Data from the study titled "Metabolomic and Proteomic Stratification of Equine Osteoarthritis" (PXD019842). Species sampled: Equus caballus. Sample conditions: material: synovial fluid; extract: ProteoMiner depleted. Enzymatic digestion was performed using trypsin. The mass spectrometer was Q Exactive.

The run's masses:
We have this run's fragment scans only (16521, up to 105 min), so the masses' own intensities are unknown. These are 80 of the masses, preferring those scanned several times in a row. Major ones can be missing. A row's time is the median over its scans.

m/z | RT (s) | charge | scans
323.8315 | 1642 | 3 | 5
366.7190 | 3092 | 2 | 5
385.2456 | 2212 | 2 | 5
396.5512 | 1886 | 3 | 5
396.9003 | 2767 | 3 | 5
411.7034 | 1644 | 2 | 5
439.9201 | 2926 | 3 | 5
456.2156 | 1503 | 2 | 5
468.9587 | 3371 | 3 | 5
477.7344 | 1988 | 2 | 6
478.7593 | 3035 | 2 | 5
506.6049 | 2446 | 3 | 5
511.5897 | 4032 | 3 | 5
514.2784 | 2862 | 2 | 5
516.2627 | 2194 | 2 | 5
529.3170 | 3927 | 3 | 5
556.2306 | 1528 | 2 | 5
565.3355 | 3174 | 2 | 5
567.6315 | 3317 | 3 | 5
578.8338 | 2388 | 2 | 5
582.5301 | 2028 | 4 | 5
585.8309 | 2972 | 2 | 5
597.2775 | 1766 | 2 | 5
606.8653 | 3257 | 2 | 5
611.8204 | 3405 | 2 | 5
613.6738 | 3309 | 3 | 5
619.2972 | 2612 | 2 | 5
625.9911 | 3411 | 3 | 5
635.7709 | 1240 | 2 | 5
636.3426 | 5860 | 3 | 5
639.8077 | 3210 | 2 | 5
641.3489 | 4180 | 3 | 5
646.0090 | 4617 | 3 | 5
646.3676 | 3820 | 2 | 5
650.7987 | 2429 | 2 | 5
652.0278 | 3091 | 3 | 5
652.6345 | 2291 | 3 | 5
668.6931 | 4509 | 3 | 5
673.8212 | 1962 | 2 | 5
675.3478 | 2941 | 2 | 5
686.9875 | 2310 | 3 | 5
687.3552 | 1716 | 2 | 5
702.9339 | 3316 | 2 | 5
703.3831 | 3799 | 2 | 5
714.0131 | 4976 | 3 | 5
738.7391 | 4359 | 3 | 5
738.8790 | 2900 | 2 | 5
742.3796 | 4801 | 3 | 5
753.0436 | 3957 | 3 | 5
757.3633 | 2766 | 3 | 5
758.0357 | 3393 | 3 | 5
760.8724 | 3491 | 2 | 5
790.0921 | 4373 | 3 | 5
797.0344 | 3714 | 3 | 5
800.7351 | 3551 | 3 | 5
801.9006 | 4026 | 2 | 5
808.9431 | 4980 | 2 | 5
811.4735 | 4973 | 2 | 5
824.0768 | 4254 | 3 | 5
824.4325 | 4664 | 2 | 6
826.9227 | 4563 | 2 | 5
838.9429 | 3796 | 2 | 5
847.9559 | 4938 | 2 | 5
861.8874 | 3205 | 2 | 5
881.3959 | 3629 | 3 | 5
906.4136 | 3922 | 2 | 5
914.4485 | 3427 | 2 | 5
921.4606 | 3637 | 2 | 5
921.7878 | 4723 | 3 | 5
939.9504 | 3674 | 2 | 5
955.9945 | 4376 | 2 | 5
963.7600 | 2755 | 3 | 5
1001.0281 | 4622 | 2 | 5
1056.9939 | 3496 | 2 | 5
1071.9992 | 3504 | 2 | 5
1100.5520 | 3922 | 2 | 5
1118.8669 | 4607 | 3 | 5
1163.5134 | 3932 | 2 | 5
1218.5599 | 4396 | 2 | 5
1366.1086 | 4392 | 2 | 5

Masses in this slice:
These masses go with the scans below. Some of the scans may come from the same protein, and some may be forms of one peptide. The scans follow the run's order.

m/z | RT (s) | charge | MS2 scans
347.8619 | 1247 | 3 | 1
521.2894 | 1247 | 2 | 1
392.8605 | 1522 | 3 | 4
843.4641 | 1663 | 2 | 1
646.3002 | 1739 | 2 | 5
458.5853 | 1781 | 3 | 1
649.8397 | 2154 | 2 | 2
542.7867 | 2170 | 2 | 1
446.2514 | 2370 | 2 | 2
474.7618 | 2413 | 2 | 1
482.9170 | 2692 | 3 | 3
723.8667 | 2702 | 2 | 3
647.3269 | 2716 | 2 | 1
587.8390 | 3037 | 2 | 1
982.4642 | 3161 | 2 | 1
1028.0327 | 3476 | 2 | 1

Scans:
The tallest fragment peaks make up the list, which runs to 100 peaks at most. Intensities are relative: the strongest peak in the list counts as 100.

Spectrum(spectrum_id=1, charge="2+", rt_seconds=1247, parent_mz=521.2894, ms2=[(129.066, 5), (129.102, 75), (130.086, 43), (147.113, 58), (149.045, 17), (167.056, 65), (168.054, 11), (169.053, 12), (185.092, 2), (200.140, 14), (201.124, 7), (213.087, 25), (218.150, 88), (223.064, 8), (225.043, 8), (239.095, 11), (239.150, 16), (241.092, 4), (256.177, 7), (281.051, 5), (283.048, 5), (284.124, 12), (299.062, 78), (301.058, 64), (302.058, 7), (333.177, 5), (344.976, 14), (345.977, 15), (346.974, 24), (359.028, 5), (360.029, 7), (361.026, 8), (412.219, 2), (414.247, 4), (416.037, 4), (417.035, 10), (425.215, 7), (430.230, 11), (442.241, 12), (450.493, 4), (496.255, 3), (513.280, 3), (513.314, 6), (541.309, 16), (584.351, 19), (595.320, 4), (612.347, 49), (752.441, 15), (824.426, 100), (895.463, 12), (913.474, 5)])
Match: VRGEVAPDAK
Match probability: 0.99
Competing matches: none
Peak annotations:
129.102,y1-18
130.086,y1-17
147.113,y1
185.092,internal PD-28
200.140,y2-18
201.124,y2-17
213.087,internal PD
218.150,y2
239.150,b2-17
256.177,b2
284.124,internal APD
333.177,y3
412.219,y4-18
414.247,a4
425.215,b4-17
430.230,y4
442.241,b4
513.314,a5
541.309,b5
584.351,a6
595.320,b6-17
612.347,b6
824.426,b8
895.463,b9

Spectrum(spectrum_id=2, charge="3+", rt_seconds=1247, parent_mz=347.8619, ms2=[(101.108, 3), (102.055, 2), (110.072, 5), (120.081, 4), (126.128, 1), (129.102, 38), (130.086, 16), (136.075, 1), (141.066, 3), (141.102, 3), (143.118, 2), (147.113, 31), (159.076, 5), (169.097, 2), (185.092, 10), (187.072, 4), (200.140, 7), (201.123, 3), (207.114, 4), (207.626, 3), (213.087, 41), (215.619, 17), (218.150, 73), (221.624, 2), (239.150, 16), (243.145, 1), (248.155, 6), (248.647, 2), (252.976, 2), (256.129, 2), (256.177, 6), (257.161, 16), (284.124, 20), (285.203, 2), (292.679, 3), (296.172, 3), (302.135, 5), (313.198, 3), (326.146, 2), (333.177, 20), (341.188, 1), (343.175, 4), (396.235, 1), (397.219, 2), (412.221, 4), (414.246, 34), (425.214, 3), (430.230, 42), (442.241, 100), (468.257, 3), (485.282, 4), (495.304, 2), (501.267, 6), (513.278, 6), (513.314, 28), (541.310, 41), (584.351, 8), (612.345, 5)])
Same neutral mass as scan 1, at another charge and at about the same time. Recurring here: that scan's b2, b4, b5, b6, y1, y2, y3 and y4.
Match: VRGEVAPDAK
Match probability: 0.99
Competing matches: none
Peak annotations:
101.108,Imm-K
102.055,Imm-E
120.081,b2-17^2
129.102,y1-18
130.086,y1-17
141.102,internal AP-28
147.113,y1
159.076,internal GE-28
169.097,internal AP
185.092,internal PD-28
187.072,internal GE
200.140,y2-18
201.123,y2-17
213.087,internal PD
215.619,y4^2
218.150,y2
221.624,b4^2
239.150,b2-17
256.177,b2
284.124,internal APD
285.203,a3
296.172,b3-17
313.198,b3
333.177,y3
343.175,internal RGE
412.221,y4-18
414.246,a4
425.214,b4-17
430.230,y4
442.241,b4
501.267,y5
513.314,a5
541.310,b5
584.351,a6
612.345,b6

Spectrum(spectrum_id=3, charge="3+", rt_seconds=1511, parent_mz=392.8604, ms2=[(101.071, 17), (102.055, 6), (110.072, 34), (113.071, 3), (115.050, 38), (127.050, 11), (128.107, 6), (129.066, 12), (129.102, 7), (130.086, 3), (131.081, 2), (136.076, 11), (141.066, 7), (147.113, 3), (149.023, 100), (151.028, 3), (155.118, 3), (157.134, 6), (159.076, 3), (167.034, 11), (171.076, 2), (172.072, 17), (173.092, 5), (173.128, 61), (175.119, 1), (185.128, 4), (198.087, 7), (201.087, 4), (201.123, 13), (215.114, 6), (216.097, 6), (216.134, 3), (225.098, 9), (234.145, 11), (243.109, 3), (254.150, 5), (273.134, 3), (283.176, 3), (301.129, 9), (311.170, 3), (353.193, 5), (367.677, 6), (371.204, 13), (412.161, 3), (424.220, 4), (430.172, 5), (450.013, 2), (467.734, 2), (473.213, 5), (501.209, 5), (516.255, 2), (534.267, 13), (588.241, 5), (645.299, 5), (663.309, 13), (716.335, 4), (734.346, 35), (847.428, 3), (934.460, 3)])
Match: GGGASLAEYHSK
Match probability: 0.99
Competing matches: none
Peak annotations:
101.071,internal GA-28
102.055,Imm-E
110.072,Imm-H
115.050,b2
129.066,internal GA
129.102,y1-18
130.086,y1-17
131.081,internal AS-28
136.076,Imm-Y
141.066,internal AS-18
147.113,y1
157.134,internal LA-28
159.076,internal AS
172.072,b3
173.092,internal AE-28
173.128,internal SL-28
185.128,internal LA
198.087,internal GAS-18
201.087,internal AE
201.123,internal SL
215.114,a4
216.097,internal GAS
216.134,y2-18
225.098,b4-18
234.145,y2
243.109,b4
273.134,internal YH-28
301.129,internal YH
353.193,y3-18
367.677,y6^2
371.204,y3
412.161,internal EYH-18
424.220,y7^2
430.172,internal EYH
467.734,y8^2
501.209,internal AEYH
516.255,y4-18
534.267,y4
645.299,y5-18
663.309,y5
716.335,y6-18
734.346,y6
847.428,y7
934.460,y8

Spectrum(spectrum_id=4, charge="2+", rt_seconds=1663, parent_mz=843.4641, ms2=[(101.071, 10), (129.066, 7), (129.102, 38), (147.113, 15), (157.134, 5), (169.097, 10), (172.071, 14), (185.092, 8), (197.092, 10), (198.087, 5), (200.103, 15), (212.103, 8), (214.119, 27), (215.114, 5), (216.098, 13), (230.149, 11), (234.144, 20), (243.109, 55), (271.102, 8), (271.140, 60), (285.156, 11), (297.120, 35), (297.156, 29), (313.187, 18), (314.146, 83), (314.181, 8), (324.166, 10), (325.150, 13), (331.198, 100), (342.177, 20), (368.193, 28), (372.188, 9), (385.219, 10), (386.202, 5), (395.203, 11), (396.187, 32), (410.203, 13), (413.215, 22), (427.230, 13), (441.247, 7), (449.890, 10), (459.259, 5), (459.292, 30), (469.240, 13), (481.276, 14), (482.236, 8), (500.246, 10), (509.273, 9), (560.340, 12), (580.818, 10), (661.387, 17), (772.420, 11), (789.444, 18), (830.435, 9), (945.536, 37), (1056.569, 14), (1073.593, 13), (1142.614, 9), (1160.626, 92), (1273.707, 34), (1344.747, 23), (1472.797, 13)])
Match: VNGAAISQGVQTTKPSK
Match probability: 0.98
Competing matches: none
Peak annotations:
101.071,Imm-Q
129.066,internal GA
129.102,y1-18
147.113,y1
172.071,internal NG
185.092,internal PS
197.092,b2-17
198.087,internal SQ-18
200.103,internal GAA
214.119,b2
216.098,internal SQ
230.149,internal TK
234.144,y2
243.109,internal NGA
271.140,b3
285.156,internal QGV
313.187,y3-18
314.146,internal NGAA
314.181,a4
324.166,b4-18
325.150,b4-17
331.198,y3
342.177,b4
372.188,internal SQGV
385.219,a5
386.202,internal ISQG
395.203,b5-18
396.187,b5-17
413.215,b5
459.259,internal QTTK
459.292,y4
509.273,b6-17
560.340,y5
580.818,y11^2
661.387,y6
772.420,y7-17
789.444,y7
945.536,y9
1056.569,y10-17
1073.593,y10
1142.614,y11-18
1160.626,y11
1273.707,y12
1344.747,y13
1472.797,y15

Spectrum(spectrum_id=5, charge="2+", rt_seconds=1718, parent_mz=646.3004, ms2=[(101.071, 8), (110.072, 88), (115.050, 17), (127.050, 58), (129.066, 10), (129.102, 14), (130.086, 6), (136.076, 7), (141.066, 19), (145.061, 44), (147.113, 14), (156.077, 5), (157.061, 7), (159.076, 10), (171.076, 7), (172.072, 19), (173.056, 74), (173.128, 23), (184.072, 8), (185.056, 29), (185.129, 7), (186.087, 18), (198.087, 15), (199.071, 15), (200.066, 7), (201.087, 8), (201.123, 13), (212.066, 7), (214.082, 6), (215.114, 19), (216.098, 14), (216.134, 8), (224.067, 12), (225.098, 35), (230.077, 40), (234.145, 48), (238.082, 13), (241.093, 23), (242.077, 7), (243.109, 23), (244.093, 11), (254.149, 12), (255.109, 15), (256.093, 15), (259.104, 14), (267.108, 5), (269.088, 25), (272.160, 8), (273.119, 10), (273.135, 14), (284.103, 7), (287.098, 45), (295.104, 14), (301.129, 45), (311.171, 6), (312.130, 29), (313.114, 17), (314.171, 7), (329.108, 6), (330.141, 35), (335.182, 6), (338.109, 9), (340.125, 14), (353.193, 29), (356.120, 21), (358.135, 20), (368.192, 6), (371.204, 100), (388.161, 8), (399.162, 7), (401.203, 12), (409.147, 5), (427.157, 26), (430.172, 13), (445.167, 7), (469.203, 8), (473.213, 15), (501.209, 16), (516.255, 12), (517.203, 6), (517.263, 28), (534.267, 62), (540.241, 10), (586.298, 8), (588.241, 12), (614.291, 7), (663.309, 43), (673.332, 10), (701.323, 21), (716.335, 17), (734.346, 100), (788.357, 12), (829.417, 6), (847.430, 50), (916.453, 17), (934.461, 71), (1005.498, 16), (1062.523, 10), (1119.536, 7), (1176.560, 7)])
Against scan 3, the neutral mass is about 115.03 Da heavier. The peaks in common include scan 3's y1, y2, y3, y4, y5, y6, y7 and y8. Shifted by that mass: scan 3's b2 to 230.077 (b3 here), b3 to 287.098 (b4 here), b4 to 358.135 (b5 here).
Match: DGGGASLAEYHSK
Match probability: 0.99
Competing matches: none
Peak annotations:
101.071,internal GA-28
110.072,Imm-H
115.050,internal GG
129.066,internal GA
129.102,y1-18
130.086,y1-17
136.076,Imm-Y
141.066,internal AS-18
145.061,a2
147.113,y1
159.076,internal AS
172.072,internal GGG
173.056,b2
173.128,internal SL-28
185.129,internal LA
186.087,internal GGA
198.087,internal GAS-18
201.087,internal AE
201.123,internal SL
212.066,b3-18
216.098,internal GAS
216.134,y2-18
225.098,internal HS
230.077,b3
234.145,y2
243.109,internal GGGA
254.149,internal ASL-18
259.104,a4
269.088,b4-18
272.160,internal ASL
273.119,internal GGAS
273.135,internal YH-28
287.098,b4
301.129,internal YH
314.171,internal LAE
330.141,a5
340.125,b5-18
353.193,y3-18
358.135,b5
371.204,y3
388.161,internal YHS
401.203,internal SLAE
427.157,b6-18
430.172,internal EYH
445.167,b6
501.209,internal AEYH
516.255,y4-18
517.203,internal EYHS
534.267,y4
540.241,b7-18
663.309,y5
716.335,y6-18
734.346,y6
829.417,y7-18
847.430,y7
916.453,y8-18
934.461,y8
1005.498,y9
1062.523,y10
1119.536,y11
1176.560,y12

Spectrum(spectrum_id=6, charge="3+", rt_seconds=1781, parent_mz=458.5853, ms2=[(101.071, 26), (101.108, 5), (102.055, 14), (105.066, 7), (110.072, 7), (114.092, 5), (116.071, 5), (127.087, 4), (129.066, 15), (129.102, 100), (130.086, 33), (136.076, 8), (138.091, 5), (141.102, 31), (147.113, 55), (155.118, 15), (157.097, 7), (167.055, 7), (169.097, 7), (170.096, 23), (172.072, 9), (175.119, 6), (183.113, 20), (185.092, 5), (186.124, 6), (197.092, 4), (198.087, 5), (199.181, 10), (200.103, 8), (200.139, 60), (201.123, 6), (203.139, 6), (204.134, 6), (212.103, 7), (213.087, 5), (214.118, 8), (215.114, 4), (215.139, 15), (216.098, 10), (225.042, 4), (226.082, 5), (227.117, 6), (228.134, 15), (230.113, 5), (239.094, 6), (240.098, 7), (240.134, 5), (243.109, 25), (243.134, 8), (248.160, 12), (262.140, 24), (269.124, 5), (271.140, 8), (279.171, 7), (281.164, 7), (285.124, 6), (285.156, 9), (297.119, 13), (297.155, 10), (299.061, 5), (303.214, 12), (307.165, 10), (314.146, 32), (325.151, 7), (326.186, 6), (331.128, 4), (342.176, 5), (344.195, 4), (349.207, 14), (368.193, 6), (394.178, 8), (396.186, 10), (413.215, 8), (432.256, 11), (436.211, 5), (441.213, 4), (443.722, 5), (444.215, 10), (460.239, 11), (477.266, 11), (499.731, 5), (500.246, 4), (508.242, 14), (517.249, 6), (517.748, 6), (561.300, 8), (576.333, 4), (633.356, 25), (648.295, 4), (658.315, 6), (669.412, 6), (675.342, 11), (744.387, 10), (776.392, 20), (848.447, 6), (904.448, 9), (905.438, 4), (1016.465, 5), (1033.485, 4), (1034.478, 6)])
Compared with scan 4, the neutral mass is about 312.18 Da lighter. The peaks in common include that scan's b2, b3, b4, b5 and y1. Shifted by that mass: scan 4's y5 to 248.160 (y2 here), y6 to 349.207 (y3 here), y7 to 477.266 (y4 here), y9 to 633.356 (y6 here), y11 to 848.447 (y8 here).
Match: VNGAAISQGVQTTK
Match probability: 0.99
Competing matches: none
Peak annotations:
101.071,Imm-Q
101.108,Imm-K
116.071,y2-17^2
129.102,y1-18
130.086,y1-17
147.113,y1
186.124,a2
197.092,b2-17
200.103,internal GAA
214.118,b2
243.109,internal NGA
248.160,y2
271.140,b3
285.156,internal QGV
314.146,internal NGAA
325.151,b4-17
342.176,b4
349.207,y3
396.186,b5-17
413.215,b5
460.239,y4-17
477.266,y4
576.333,y5
633.356,y6
744.387,y7-17
848.447,y8

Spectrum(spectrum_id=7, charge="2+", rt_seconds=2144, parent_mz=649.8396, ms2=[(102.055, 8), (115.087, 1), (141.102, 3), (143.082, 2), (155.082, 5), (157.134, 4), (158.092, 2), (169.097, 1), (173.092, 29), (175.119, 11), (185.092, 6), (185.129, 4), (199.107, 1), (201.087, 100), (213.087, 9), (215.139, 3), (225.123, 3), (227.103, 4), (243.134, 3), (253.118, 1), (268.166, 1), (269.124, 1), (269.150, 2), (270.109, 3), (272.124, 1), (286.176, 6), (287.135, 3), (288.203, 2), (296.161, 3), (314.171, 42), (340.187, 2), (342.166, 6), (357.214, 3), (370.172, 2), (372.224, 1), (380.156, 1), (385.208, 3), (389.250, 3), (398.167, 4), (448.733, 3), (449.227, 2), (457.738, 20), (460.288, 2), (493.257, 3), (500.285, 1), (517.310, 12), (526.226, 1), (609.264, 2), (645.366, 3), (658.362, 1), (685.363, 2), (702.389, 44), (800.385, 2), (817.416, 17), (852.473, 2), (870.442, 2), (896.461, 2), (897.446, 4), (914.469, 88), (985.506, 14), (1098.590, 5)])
Match: AELAPDGQGATLR
Match probability: 0.99
Competing matches: none
Peak annotations:
102.055,Imm-E
141.102,internal AP-28
157.134,internal LA-28
158.092,y1-17
169.097,internal AP
173.092,a2
175.119,y1
185.092,internal PD-28
185.129,internal LA
201.087,b2
213.087,internal PD
215.139,internal TL
225.123,internal EL-18
243.134,internal EL
270.109,internal PDG
286.176,a3
288.203,y2
296.161,b3-18
314.171,b3
357.214,a4
372.224,y3-17
385.208,b4
389.250,y3
398.167,internal PDGQ
448.733,y9-18^2
449.227,y9-17^2
457.738,y9^2
460.288,y4
493.257,y10^2
500.285,y5-17
517.310,y5
526.226,internal PDGQGA
645.366,y6
685.363,y7-17
702.389,y7
800.385,y8-17
817.416,y8
896.461,y9-18
897.446,y9-17
914.469,y9
985.506,y10
1098.590,y11

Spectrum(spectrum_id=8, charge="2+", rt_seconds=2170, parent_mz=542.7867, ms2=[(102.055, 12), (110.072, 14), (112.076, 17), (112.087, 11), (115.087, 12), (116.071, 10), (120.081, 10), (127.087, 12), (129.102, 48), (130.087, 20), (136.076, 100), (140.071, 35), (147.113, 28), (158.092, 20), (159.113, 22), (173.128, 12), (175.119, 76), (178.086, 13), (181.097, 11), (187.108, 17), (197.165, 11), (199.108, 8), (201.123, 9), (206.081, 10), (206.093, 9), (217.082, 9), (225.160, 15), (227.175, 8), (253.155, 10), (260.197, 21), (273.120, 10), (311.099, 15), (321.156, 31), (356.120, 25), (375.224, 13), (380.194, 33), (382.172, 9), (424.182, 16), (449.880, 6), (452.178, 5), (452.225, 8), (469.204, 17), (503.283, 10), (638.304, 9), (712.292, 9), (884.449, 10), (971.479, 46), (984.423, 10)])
Match: ISN(-nh3)GNIQDLK
Match probability: 0.35
Competing matches: ISNGN(-nh3)IQDLK (0.35)
Too few site-determining ions to place the modification firmly.
Peak annotations, taking the likeliest candidate:
129.102,y1-18
130.087,y1-17
147.113,y1
173.128,a2
201.123,b2
260.197,y2
356.120,internal SN(-nh3)GN
375.224,y3
382.172,internal N(-nh3)GNI
452.178,b5-17
469.204,b5
503.283,y4
884.449,y8
971.479,y9

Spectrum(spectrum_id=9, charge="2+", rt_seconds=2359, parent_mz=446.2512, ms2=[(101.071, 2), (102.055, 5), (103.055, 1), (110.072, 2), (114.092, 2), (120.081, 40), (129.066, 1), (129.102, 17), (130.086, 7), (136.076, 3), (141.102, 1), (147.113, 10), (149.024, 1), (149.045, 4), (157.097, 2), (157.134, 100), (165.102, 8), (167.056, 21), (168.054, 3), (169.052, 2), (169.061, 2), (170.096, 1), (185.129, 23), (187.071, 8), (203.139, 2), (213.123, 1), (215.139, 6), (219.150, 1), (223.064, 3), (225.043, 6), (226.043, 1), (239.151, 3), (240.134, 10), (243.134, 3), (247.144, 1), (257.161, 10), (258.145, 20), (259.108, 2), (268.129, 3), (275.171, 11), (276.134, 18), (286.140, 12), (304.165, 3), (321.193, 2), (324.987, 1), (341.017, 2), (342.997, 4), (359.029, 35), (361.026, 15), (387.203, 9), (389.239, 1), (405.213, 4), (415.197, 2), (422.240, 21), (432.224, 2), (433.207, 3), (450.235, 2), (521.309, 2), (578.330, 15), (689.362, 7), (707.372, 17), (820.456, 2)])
Match: ALEGVFQK
Match probability: 0.99
Competing matches: none
Peak annotations:
101.071,Imm-Q
102.055,Imm-E
120.081,Imm-F
129.102,y1-18
130.086,y1-17
147.113,y1
157.097,internal GV
157.134,a2
169.061,internal EG-18
185.129,b2
187.071,internal EG
215.139,internal LE-28
219.150,internal VF-28
243.134,internal LE
247.144,internal VF
257.161,y2-18
258.145,y2-17
268.129,internal EGV-18
275.171,y2
276.134,internal FQ
286.140,internal EGV
304.165,internal GVF
405.213,y3-17
422.240,y3
432.224,internal GVFQ
433.207,internal EGVF
521.309,y4
578.330,y5
689.362,y6-18
707.372,y6
820.456,y7

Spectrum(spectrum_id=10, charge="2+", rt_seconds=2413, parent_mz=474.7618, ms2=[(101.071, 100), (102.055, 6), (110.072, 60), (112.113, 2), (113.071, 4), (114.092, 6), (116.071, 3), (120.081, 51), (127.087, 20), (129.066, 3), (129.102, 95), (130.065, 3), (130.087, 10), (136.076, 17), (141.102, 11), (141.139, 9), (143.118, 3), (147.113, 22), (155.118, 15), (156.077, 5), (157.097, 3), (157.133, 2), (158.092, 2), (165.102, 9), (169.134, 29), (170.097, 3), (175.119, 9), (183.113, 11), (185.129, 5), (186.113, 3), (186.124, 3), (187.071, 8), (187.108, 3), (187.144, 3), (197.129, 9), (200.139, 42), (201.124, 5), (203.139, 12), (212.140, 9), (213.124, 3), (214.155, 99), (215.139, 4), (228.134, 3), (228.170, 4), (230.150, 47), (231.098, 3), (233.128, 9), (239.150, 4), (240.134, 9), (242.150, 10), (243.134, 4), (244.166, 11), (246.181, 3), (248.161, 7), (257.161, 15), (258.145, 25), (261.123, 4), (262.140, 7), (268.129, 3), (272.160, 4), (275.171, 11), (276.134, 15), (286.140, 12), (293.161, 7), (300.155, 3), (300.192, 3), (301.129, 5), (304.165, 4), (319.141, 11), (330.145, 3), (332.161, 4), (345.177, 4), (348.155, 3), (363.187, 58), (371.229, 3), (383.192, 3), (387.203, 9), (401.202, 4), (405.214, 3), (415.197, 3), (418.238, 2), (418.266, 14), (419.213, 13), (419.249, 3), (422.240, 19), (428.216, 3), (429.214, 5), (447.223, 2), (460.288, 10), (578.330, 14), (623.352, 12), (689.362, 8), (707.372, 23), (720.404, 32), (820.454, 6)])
Relative to scan 9, this peptide measures about 57.02 Da heavier. Recurring here: that scan's y1, y2, y3, y5, y6 and y7. Shifted by that mass: scan 9's b2 to 242.150.
Match: (cam)-ALEGVFQK
Match probability: 0.90
Competing matches: none
Peak annotations:
101.071,a1
102.055,Imm-E
120.081,Imm-F
129.066,b1
129.102,y1-18
130.087,y1-17
147.113,y1
214.155,a2
242.150,b2
257.161,y2-18
258.145,y2-17
268.129,internal EGV-18
275.171,y2
286.140,internal EGV
300.155,internal LEG
304.165,internal GVF
405.214,y3-17
422.240,y3
428.216,b4
578.330,y5
689.362,y6-18
707.372,y6
820.454,y7

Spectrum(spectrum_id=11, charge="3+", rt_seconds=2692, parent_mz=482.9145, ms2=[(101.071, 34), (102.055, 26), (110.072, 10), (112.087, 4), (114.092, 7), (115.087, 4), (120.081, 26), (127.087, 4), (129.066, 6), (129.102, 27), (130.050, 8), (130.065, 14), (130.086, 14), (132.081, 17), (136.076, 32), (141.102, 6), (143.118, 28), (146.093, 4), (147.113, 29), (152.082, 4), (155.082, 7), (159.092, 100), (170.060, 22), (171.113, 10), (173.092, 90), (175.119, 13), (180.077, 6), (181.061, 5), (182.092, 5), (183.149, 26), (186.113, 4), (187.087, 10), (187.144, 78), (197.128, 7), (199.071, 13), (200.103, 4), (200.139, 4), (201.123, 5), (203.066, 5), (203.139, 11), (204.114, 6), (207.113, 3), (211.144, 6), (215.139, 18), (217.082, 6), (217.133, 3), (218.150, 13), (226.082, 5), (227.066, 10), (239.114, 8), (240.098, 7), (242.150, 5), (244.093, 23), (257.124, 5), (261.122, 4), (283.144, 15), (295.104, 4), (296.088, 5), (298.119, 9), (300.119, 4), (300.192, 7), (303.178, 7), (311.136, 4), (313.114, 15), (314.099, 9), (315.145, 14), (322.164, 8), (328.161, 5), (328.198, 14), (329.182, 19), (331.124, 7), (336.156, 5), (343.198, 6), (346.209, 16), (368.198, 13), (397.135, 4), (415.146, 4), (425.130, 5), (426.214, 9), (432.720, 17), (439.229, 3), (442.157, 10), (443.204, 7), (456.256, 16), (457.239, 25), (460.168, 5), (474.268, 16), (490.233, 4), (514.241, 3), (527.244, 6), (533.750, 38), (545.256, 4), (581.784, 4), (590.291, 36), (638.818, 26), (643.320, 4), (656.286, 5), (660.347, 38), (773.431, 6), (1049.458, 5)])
Match: TIQDSEIWQQAK
Match probability: 0.99
Competing matches: none
Peak annotations:
101.071,Imm-Q
102.055,Imm-E
129.102,y1-18
130.086,y1-17
147.113,y1
159.092,Imm-W
187.144,a2
197.128,b2-18
200.139,y2-18
201.123,y2-17
215.139,b2
218.150,y2
313.114,internal QDS-18
322.164,y5-17^2
328.161,internal QQA
328.198,y3-18
329.182,y3-17
331.124,internal QDS
343.198,b3
346.209,y3
443.204,internal WQQ
456.256,y4-18
457.239,y4-17
460.168,internal QDSE
474.268,y4
514.241,internal WQQA
527.244,b5-18
545.256,b5
643.320,y5-17
656.286,b6-18
660.347,y5
773.431,y6

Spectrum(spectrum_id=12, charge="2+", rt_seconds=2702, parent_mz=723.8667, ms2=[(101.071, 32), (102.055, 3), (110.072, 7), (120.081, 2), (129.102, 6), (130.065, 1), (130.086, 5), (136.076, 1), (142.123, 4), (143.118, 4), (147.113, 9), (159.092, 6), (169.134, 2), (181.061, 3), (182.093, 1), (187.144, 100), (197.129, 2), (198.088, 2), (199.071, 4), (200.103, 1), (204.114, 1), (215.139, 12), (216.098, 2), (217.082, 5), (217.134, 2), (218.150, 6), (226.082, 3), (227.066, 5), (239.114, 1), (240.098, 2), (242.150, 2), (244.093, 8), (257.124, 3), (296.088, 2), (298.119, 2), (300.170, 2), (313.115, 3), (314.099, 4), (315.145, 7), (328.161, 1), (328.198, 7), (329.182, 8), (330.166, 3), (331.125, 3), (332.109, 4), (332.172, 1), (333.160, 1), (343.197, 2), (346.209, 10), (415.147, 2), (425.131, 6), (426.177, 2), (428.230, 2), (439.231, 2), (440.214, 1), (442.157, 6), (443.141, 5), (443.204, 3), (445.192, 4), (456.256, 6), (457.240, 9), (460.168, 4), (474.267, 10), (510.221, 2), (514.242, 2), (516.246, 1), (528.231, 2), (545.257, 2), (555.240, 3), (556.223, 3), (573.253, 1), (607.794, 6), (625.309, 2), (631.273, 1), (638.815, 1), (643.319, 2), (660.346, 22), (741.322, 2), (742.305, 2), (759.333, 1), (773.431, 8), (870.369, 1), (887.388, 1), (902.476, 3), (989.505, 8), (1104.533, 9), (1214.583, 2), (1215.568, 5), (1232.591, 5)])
The same neutral mass as scan 11, in a different charge state and at about the same time. Recurring here: scan 11's b3, b5, y1, y2, y3, y4, y5 and y6.
Match: TIQDSEIWQQAK
Match probability: 0.99
Competing matches: none
Peak annotations:
101.071,Imm-Q
102.055,Imm-E
129.102,y1-18
130.086,y1-17
147.113,y1
159.092,Imm-W
187.144,a2
197.129,b2-18
199.071,internal SE-18
200.103,internal QA
215.139,b2
216.098,internal QD-28
217.082,internal SE
218.150,y2
242.150,internal IQ
244.093,internal QD
257.124,internal QQ
300.170,internal IW
313.115,internal QDS-18
314.099,internal DSE-18
315.145,internal WQ
328.161,internal QQA
328.198,y3-18
329.182,y3-17
330.166,internal SEI
331.125,internal QDS
332.109,internal DSE
343.197,b3
346.209,y3
428.230,internal IWQ
440.214,b4-18
443.204,internal WQQ
445.192,internal DSEI
456.256,y4-18
457.240,y4-17
460.168,internal QDSE
474.267,y4
514.242,internal WQQA
516.246,internal SEIW
528.231,b5-17
545.257,b5
607.794,y10-18^2
643.319,y5-17
660.346,y5
773.431,y6
902.476,y7
989.505,y8
1104.533,y9
1214.583,y10-18
1215.568,y10-17
1232.591,y10

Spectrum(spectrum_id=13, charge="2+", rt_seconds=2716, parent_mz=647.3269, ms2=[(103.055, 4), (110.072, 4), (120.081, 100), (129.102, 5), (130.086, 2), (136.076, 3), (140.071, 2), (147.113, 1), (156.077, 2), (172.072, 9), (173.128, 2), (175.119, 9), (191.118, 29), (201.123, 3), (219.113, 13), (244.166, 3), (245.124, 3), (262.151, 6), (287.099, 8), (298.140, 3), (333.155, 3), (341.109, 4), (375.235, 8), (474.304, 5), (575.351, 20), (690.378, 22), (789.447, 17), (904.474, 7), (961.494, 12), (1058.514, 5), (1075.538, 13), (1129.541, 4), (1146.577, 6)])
Match: FANGDVDTVLSR
Match probability: 0.99
Competing matches: none
Peak annotations:
120.081,Imm-F
172.072,internal NG
173.128,internal TV-28
175.119,y1
191.118,a2
201.123,internal TV
219.113,b2
245.124,y2-17
262.151,y2
287.099,internal NGD
333.155,b3
375.235,y3
474.304,y4
575.351,y5
690.378,y6
789.447,y7
904.474,y8
961.494,y9
1058.514,y10-17
1075.538,y10
1129.541,y11-17
1146.577,y11

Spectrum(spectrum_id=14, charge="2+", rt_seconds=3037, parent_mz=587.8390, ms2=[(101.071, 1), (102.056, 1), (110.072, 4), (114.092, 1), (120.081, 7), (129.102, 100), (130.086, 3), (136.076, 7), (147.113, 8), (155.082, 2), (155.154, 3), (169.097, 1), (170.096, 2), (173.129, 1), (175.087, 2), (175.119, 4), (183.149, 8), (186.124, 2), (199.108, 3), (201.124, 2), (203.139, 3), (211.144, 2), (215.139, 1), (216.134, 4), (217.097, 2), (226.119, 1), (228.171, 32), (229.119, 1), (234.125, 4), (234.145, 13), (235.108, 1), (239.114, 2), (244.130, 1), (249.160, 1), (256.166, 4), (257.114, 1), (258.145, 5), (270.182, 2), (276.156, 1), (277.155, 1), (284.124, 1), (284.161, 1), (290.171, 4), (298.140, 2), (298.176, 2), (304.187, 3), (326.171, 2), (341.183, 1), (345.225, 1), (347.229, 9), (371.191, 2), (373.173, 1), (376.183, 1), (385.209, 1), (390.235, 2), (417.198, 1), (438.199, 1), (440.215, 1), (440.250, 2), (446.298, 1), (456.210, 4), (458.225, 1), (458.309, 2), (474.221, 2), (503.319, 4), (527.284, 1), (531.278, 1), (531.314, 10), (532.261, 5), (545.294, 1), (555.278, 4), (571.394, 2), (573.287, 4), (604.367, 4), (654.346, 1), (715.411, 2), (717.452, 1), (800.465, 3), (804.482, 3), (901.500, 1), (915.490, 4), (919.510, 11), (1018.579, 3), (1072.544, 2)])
Match: (cam)-VVDSLTGVLSK
Match probability: 0.85
Competing matches: none
Peak annotations:
129.102,a1
130.086,y1-17
147.113,y1
173.129,internal SL-28
201.124,internal SL
215.139,internal LT
216.134,y2-18
228.171,a2
234.145,y2
256.166,b2
258.145,internal TGV
270.182,internal GVL
347.229,y3
371.191,b3
417.198,internal DSLT
440.215,b4-18
446.298,y4
458.225,b4
503.319,y5
604.367,y6
654.346,b6-18
717.452,y7
804.482,y8
901.500,y9-18
919.510,y9
1018.579,y10

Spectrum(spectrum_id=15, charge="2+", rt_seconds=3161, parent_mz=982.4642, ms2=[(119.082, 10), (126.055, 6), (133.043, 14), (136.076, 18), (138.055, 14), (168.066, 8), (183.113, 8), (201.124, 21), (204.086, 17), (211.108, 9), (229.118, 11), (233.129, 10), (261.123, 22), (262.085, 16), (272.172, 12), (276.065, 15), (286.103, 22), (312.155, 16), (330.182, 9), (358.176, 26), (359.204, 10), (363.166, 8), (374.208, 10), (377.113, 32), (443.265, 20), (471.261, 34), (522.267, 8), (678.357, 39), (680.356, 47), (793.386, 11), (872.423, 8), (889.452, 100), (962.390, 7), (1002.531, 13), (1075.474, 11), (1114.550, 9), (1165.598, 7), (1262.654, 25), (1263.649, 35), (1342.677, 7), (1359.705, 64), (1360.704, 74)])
Match: EVTC(cam)DPPYIPNGVYSPR
Match probability: 0.99
Competing matches: none
Peak annotations:
133.043,Imm-C(cam)
136.076,Imm-Y
201.124,a2
211.108,b2-18
229.118,b2
233.129,internal PY-28
261.123,internal PY
262.085,internal TC(cam)
272.172,y2
276.065,internal C(cam)D
312.155,b3-18
358.176,internal PPY
359.204,y3
374.208,internal PYI
377.113,internal TC(cam)D
471.261,internal PPYI
522.267,y4
678.357,y6
680.356,y12^2
872.423,y8-17
889.452,y8
962.390,b8
1002.531,y9
1075.474,b9
1165.598,y10
1262.654,y11
1263.649,y11 M+1
1342.677,y12-17
1359.705,y12
1360.704,y12 M+1

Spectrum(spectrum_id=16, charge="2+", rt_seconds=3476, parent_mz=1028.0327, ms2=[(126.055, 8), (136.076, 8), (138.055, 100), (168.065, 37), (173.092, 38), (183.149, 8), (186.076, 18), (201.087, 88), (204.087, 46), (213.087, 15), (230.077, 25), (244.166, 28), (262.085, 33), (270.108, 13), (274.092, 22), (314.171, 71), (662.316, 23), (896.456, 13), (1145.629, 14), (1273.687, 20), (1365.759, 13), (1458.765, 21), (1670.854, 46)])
Against scan 7, this peptide measures about 756.39 Da heavier. Shared peaks include that scan's b2 and b3. Moved by the same mass: scan 7's y3 to 1145.629 (y10 here), y5 to 1273.687 (y12 here), y7 to 1458.765 (y14 here), y9 to 1670.854 (y16 here).
Match: AELAPDGQGATLRIPITC(cam)TA
Match probability: 0.90
Competing matches: none
Peak annotations:
173.092,a2
201.087,b2
213.087,internal PD
262.085,internal TC(cam)
270.108,internal PDG
314.171,b3
662.316,y6
1145.629,y10
1273.687,y12
1458.765,y14
1670.854,y16

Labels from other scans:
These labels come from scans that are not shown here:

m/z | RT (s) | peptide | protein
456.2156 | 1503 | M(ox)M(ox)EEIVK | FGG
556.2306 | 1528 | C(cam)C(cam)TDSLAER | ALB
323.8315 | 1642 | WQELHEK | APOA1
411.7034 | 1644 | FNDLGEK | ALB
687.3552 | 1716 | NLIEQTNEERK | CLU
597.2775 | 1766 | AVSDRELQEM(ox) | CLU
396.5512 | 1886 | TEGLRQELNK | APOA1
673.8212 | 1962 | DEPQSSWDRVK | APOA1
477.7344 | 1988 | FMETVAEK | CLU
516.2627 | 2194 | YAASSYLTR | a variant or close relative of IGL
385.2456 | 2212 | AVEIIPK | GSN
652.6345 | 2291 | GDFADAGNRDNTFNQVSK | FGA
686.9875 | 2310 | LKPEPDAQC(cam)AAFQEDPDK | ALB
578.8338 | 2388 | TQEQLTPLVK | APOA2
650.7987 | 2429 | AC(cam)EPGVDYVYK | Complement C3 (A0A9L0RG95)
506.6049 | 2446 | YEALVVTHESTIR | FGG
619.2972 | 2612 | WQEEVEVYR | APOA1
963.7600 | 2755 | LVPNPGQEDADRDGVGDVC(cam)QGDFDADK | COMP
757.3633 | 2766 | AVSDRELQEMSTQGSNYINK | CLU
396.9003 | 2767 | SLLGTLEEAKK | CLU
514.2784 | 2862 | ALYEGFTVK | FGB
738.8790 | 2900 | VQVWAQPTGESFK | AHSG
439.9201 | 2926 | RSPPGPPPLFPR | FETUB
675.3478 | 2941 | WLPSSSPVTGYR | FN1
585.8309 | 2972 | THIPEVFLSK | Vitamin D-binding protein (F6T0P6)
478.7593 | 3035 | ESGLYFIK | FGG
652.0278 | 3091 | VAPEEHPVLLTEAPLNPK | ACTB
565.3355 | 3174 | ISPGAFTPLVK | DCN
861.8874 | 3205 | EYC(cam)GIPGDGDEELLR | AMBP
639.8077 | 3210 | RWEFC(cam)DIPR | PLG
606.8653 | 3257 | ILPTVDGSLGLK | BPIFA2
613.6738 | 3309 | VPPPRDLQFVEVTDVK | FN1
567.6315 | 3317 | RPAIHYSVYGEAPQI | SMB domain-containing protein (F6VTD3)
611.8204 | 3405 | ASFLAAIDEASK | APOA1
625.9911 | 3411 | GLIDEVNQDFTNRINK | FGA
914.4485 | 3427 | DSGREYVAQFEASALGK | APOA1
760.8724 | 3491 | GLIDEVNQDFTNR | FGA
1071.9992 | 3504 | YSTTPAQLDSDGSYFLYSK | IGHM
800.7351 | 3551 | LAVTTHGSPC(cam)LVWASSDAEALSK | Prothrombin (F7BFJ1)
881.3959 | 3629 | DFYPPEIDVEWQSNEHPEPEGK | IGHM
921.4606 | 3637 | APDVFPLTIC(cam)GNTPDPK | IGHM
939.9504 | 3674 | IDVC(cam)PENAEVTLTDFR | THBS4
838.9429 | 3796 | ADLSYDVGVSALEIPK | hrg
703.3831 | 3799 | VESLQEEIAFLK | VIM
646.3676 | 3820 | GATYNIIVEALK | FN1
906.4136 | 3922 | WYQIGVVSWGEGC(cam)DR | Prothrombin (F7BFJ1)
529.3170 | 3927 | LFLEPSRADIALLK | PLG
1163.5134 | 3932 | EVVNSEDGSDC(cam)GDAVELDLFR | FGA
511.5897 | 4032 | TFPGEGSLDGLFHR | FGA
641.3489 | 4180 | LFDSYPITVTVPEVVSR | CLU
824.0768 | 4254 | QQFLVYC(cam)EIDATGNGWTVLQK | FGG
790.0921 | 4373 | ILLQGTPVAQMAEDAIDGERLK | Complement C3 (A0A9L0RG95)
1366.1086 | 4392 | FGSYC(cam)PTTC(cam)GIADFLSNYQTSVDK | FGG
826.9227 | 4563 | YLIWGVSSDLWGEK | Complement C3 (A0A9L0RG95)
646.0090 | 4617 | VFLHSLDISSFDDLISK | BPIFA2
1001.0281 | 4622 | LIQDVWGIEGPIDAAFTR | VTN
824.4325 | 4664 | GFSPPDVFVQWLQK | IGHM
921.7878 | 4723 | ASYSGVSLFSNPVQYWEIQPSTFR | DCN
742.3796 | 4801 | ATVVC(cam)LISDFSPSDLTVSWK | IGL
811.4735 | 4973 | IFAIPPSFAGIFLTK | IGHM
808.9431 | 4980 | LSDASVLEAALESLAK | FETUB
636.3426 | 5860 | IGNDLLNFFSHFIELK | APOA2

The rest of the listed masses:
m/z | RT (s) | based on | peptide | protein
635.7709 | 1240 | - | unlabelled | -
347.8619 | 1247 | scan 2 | VRGEVAPDAK | Galectin (A0A9L0STW5)
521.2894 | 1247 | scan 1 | VRGEVAPDAK | Galectin (A0A9L0STW5)
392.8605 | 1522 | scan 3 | GGGASLAEYHSK | APOA1
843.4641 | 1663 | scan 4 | VNGAAISQGVQTTKPSK | a variant or close relative of IGL
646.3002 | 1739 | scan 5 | DGGGASLAEYHSK | APOA1
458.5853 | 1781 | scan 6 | VNGAAISQGVQTTK | a variant or close relative of IGL
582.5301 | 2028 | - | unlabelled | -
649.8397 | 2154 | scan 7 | AELAPDGQGATLR | BPIFA2
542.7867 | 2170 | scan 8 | ISN(-nh3)GNIQDLK (only a guess) | BPIFA2, if the peptide is right
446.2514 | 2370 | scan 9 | ALEGVFQK | BPIFA2
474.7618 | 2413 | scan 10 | (cam)-ALEGVFQK | BPIFA2
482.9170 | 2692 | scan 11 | TIQDSEIWQQAK | BPIFA2
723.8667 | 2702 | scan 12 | TIQDSEIWQQAK | BPIFA2
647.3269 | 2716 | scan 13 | FANGDVDTVLSR | ALDH1L1
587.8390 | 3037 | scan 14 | (cam)-VVDSLTGVLSK | BPIFA2
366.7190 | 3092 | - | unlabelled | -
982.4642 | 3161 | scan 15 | EVTC(cam)DPPYIPNGVYSPR | CFH
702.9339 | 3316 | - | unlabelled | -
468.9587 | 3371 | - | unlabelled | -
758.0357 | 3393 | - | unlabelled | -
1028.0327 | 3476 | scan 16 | AELAPDGQGATLRIPITC(cam)TA | BPIFA2
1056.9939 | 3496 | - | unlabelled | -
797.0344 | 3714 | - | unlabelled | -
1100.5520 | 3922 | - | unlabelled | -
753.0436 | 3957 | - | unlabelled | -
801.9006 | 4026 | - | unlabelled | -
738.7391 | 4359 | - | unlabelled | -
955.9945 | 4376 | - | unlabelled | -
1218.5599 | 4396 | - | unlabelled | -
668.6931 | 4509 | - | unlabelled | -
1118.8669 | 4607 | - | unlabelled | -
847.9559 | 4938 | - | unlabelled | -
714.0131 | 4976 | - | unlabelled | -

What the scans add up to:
- Scans 3 and 5: 2 peptides of Apolipoprotein A-I (APOA1, A0A9L0RR06). These scans cover residues 191-203 of its 251 residues.
- Scans 4 and 6: 2 peptides of Immmunoglobulin lambda light chain variable region (IGL, A0A0A1E981) or of its close relatives.
- Scans 7, 9, 10, 11, 12, 14 and 16: 5 peptides of BPI fold containing family A member 2 (BPIFA2, F7DU87). These scans cover residues 50-57, 64-75, 114-133 and 196-206 of its 249 residues. Scan 8 may belong here too.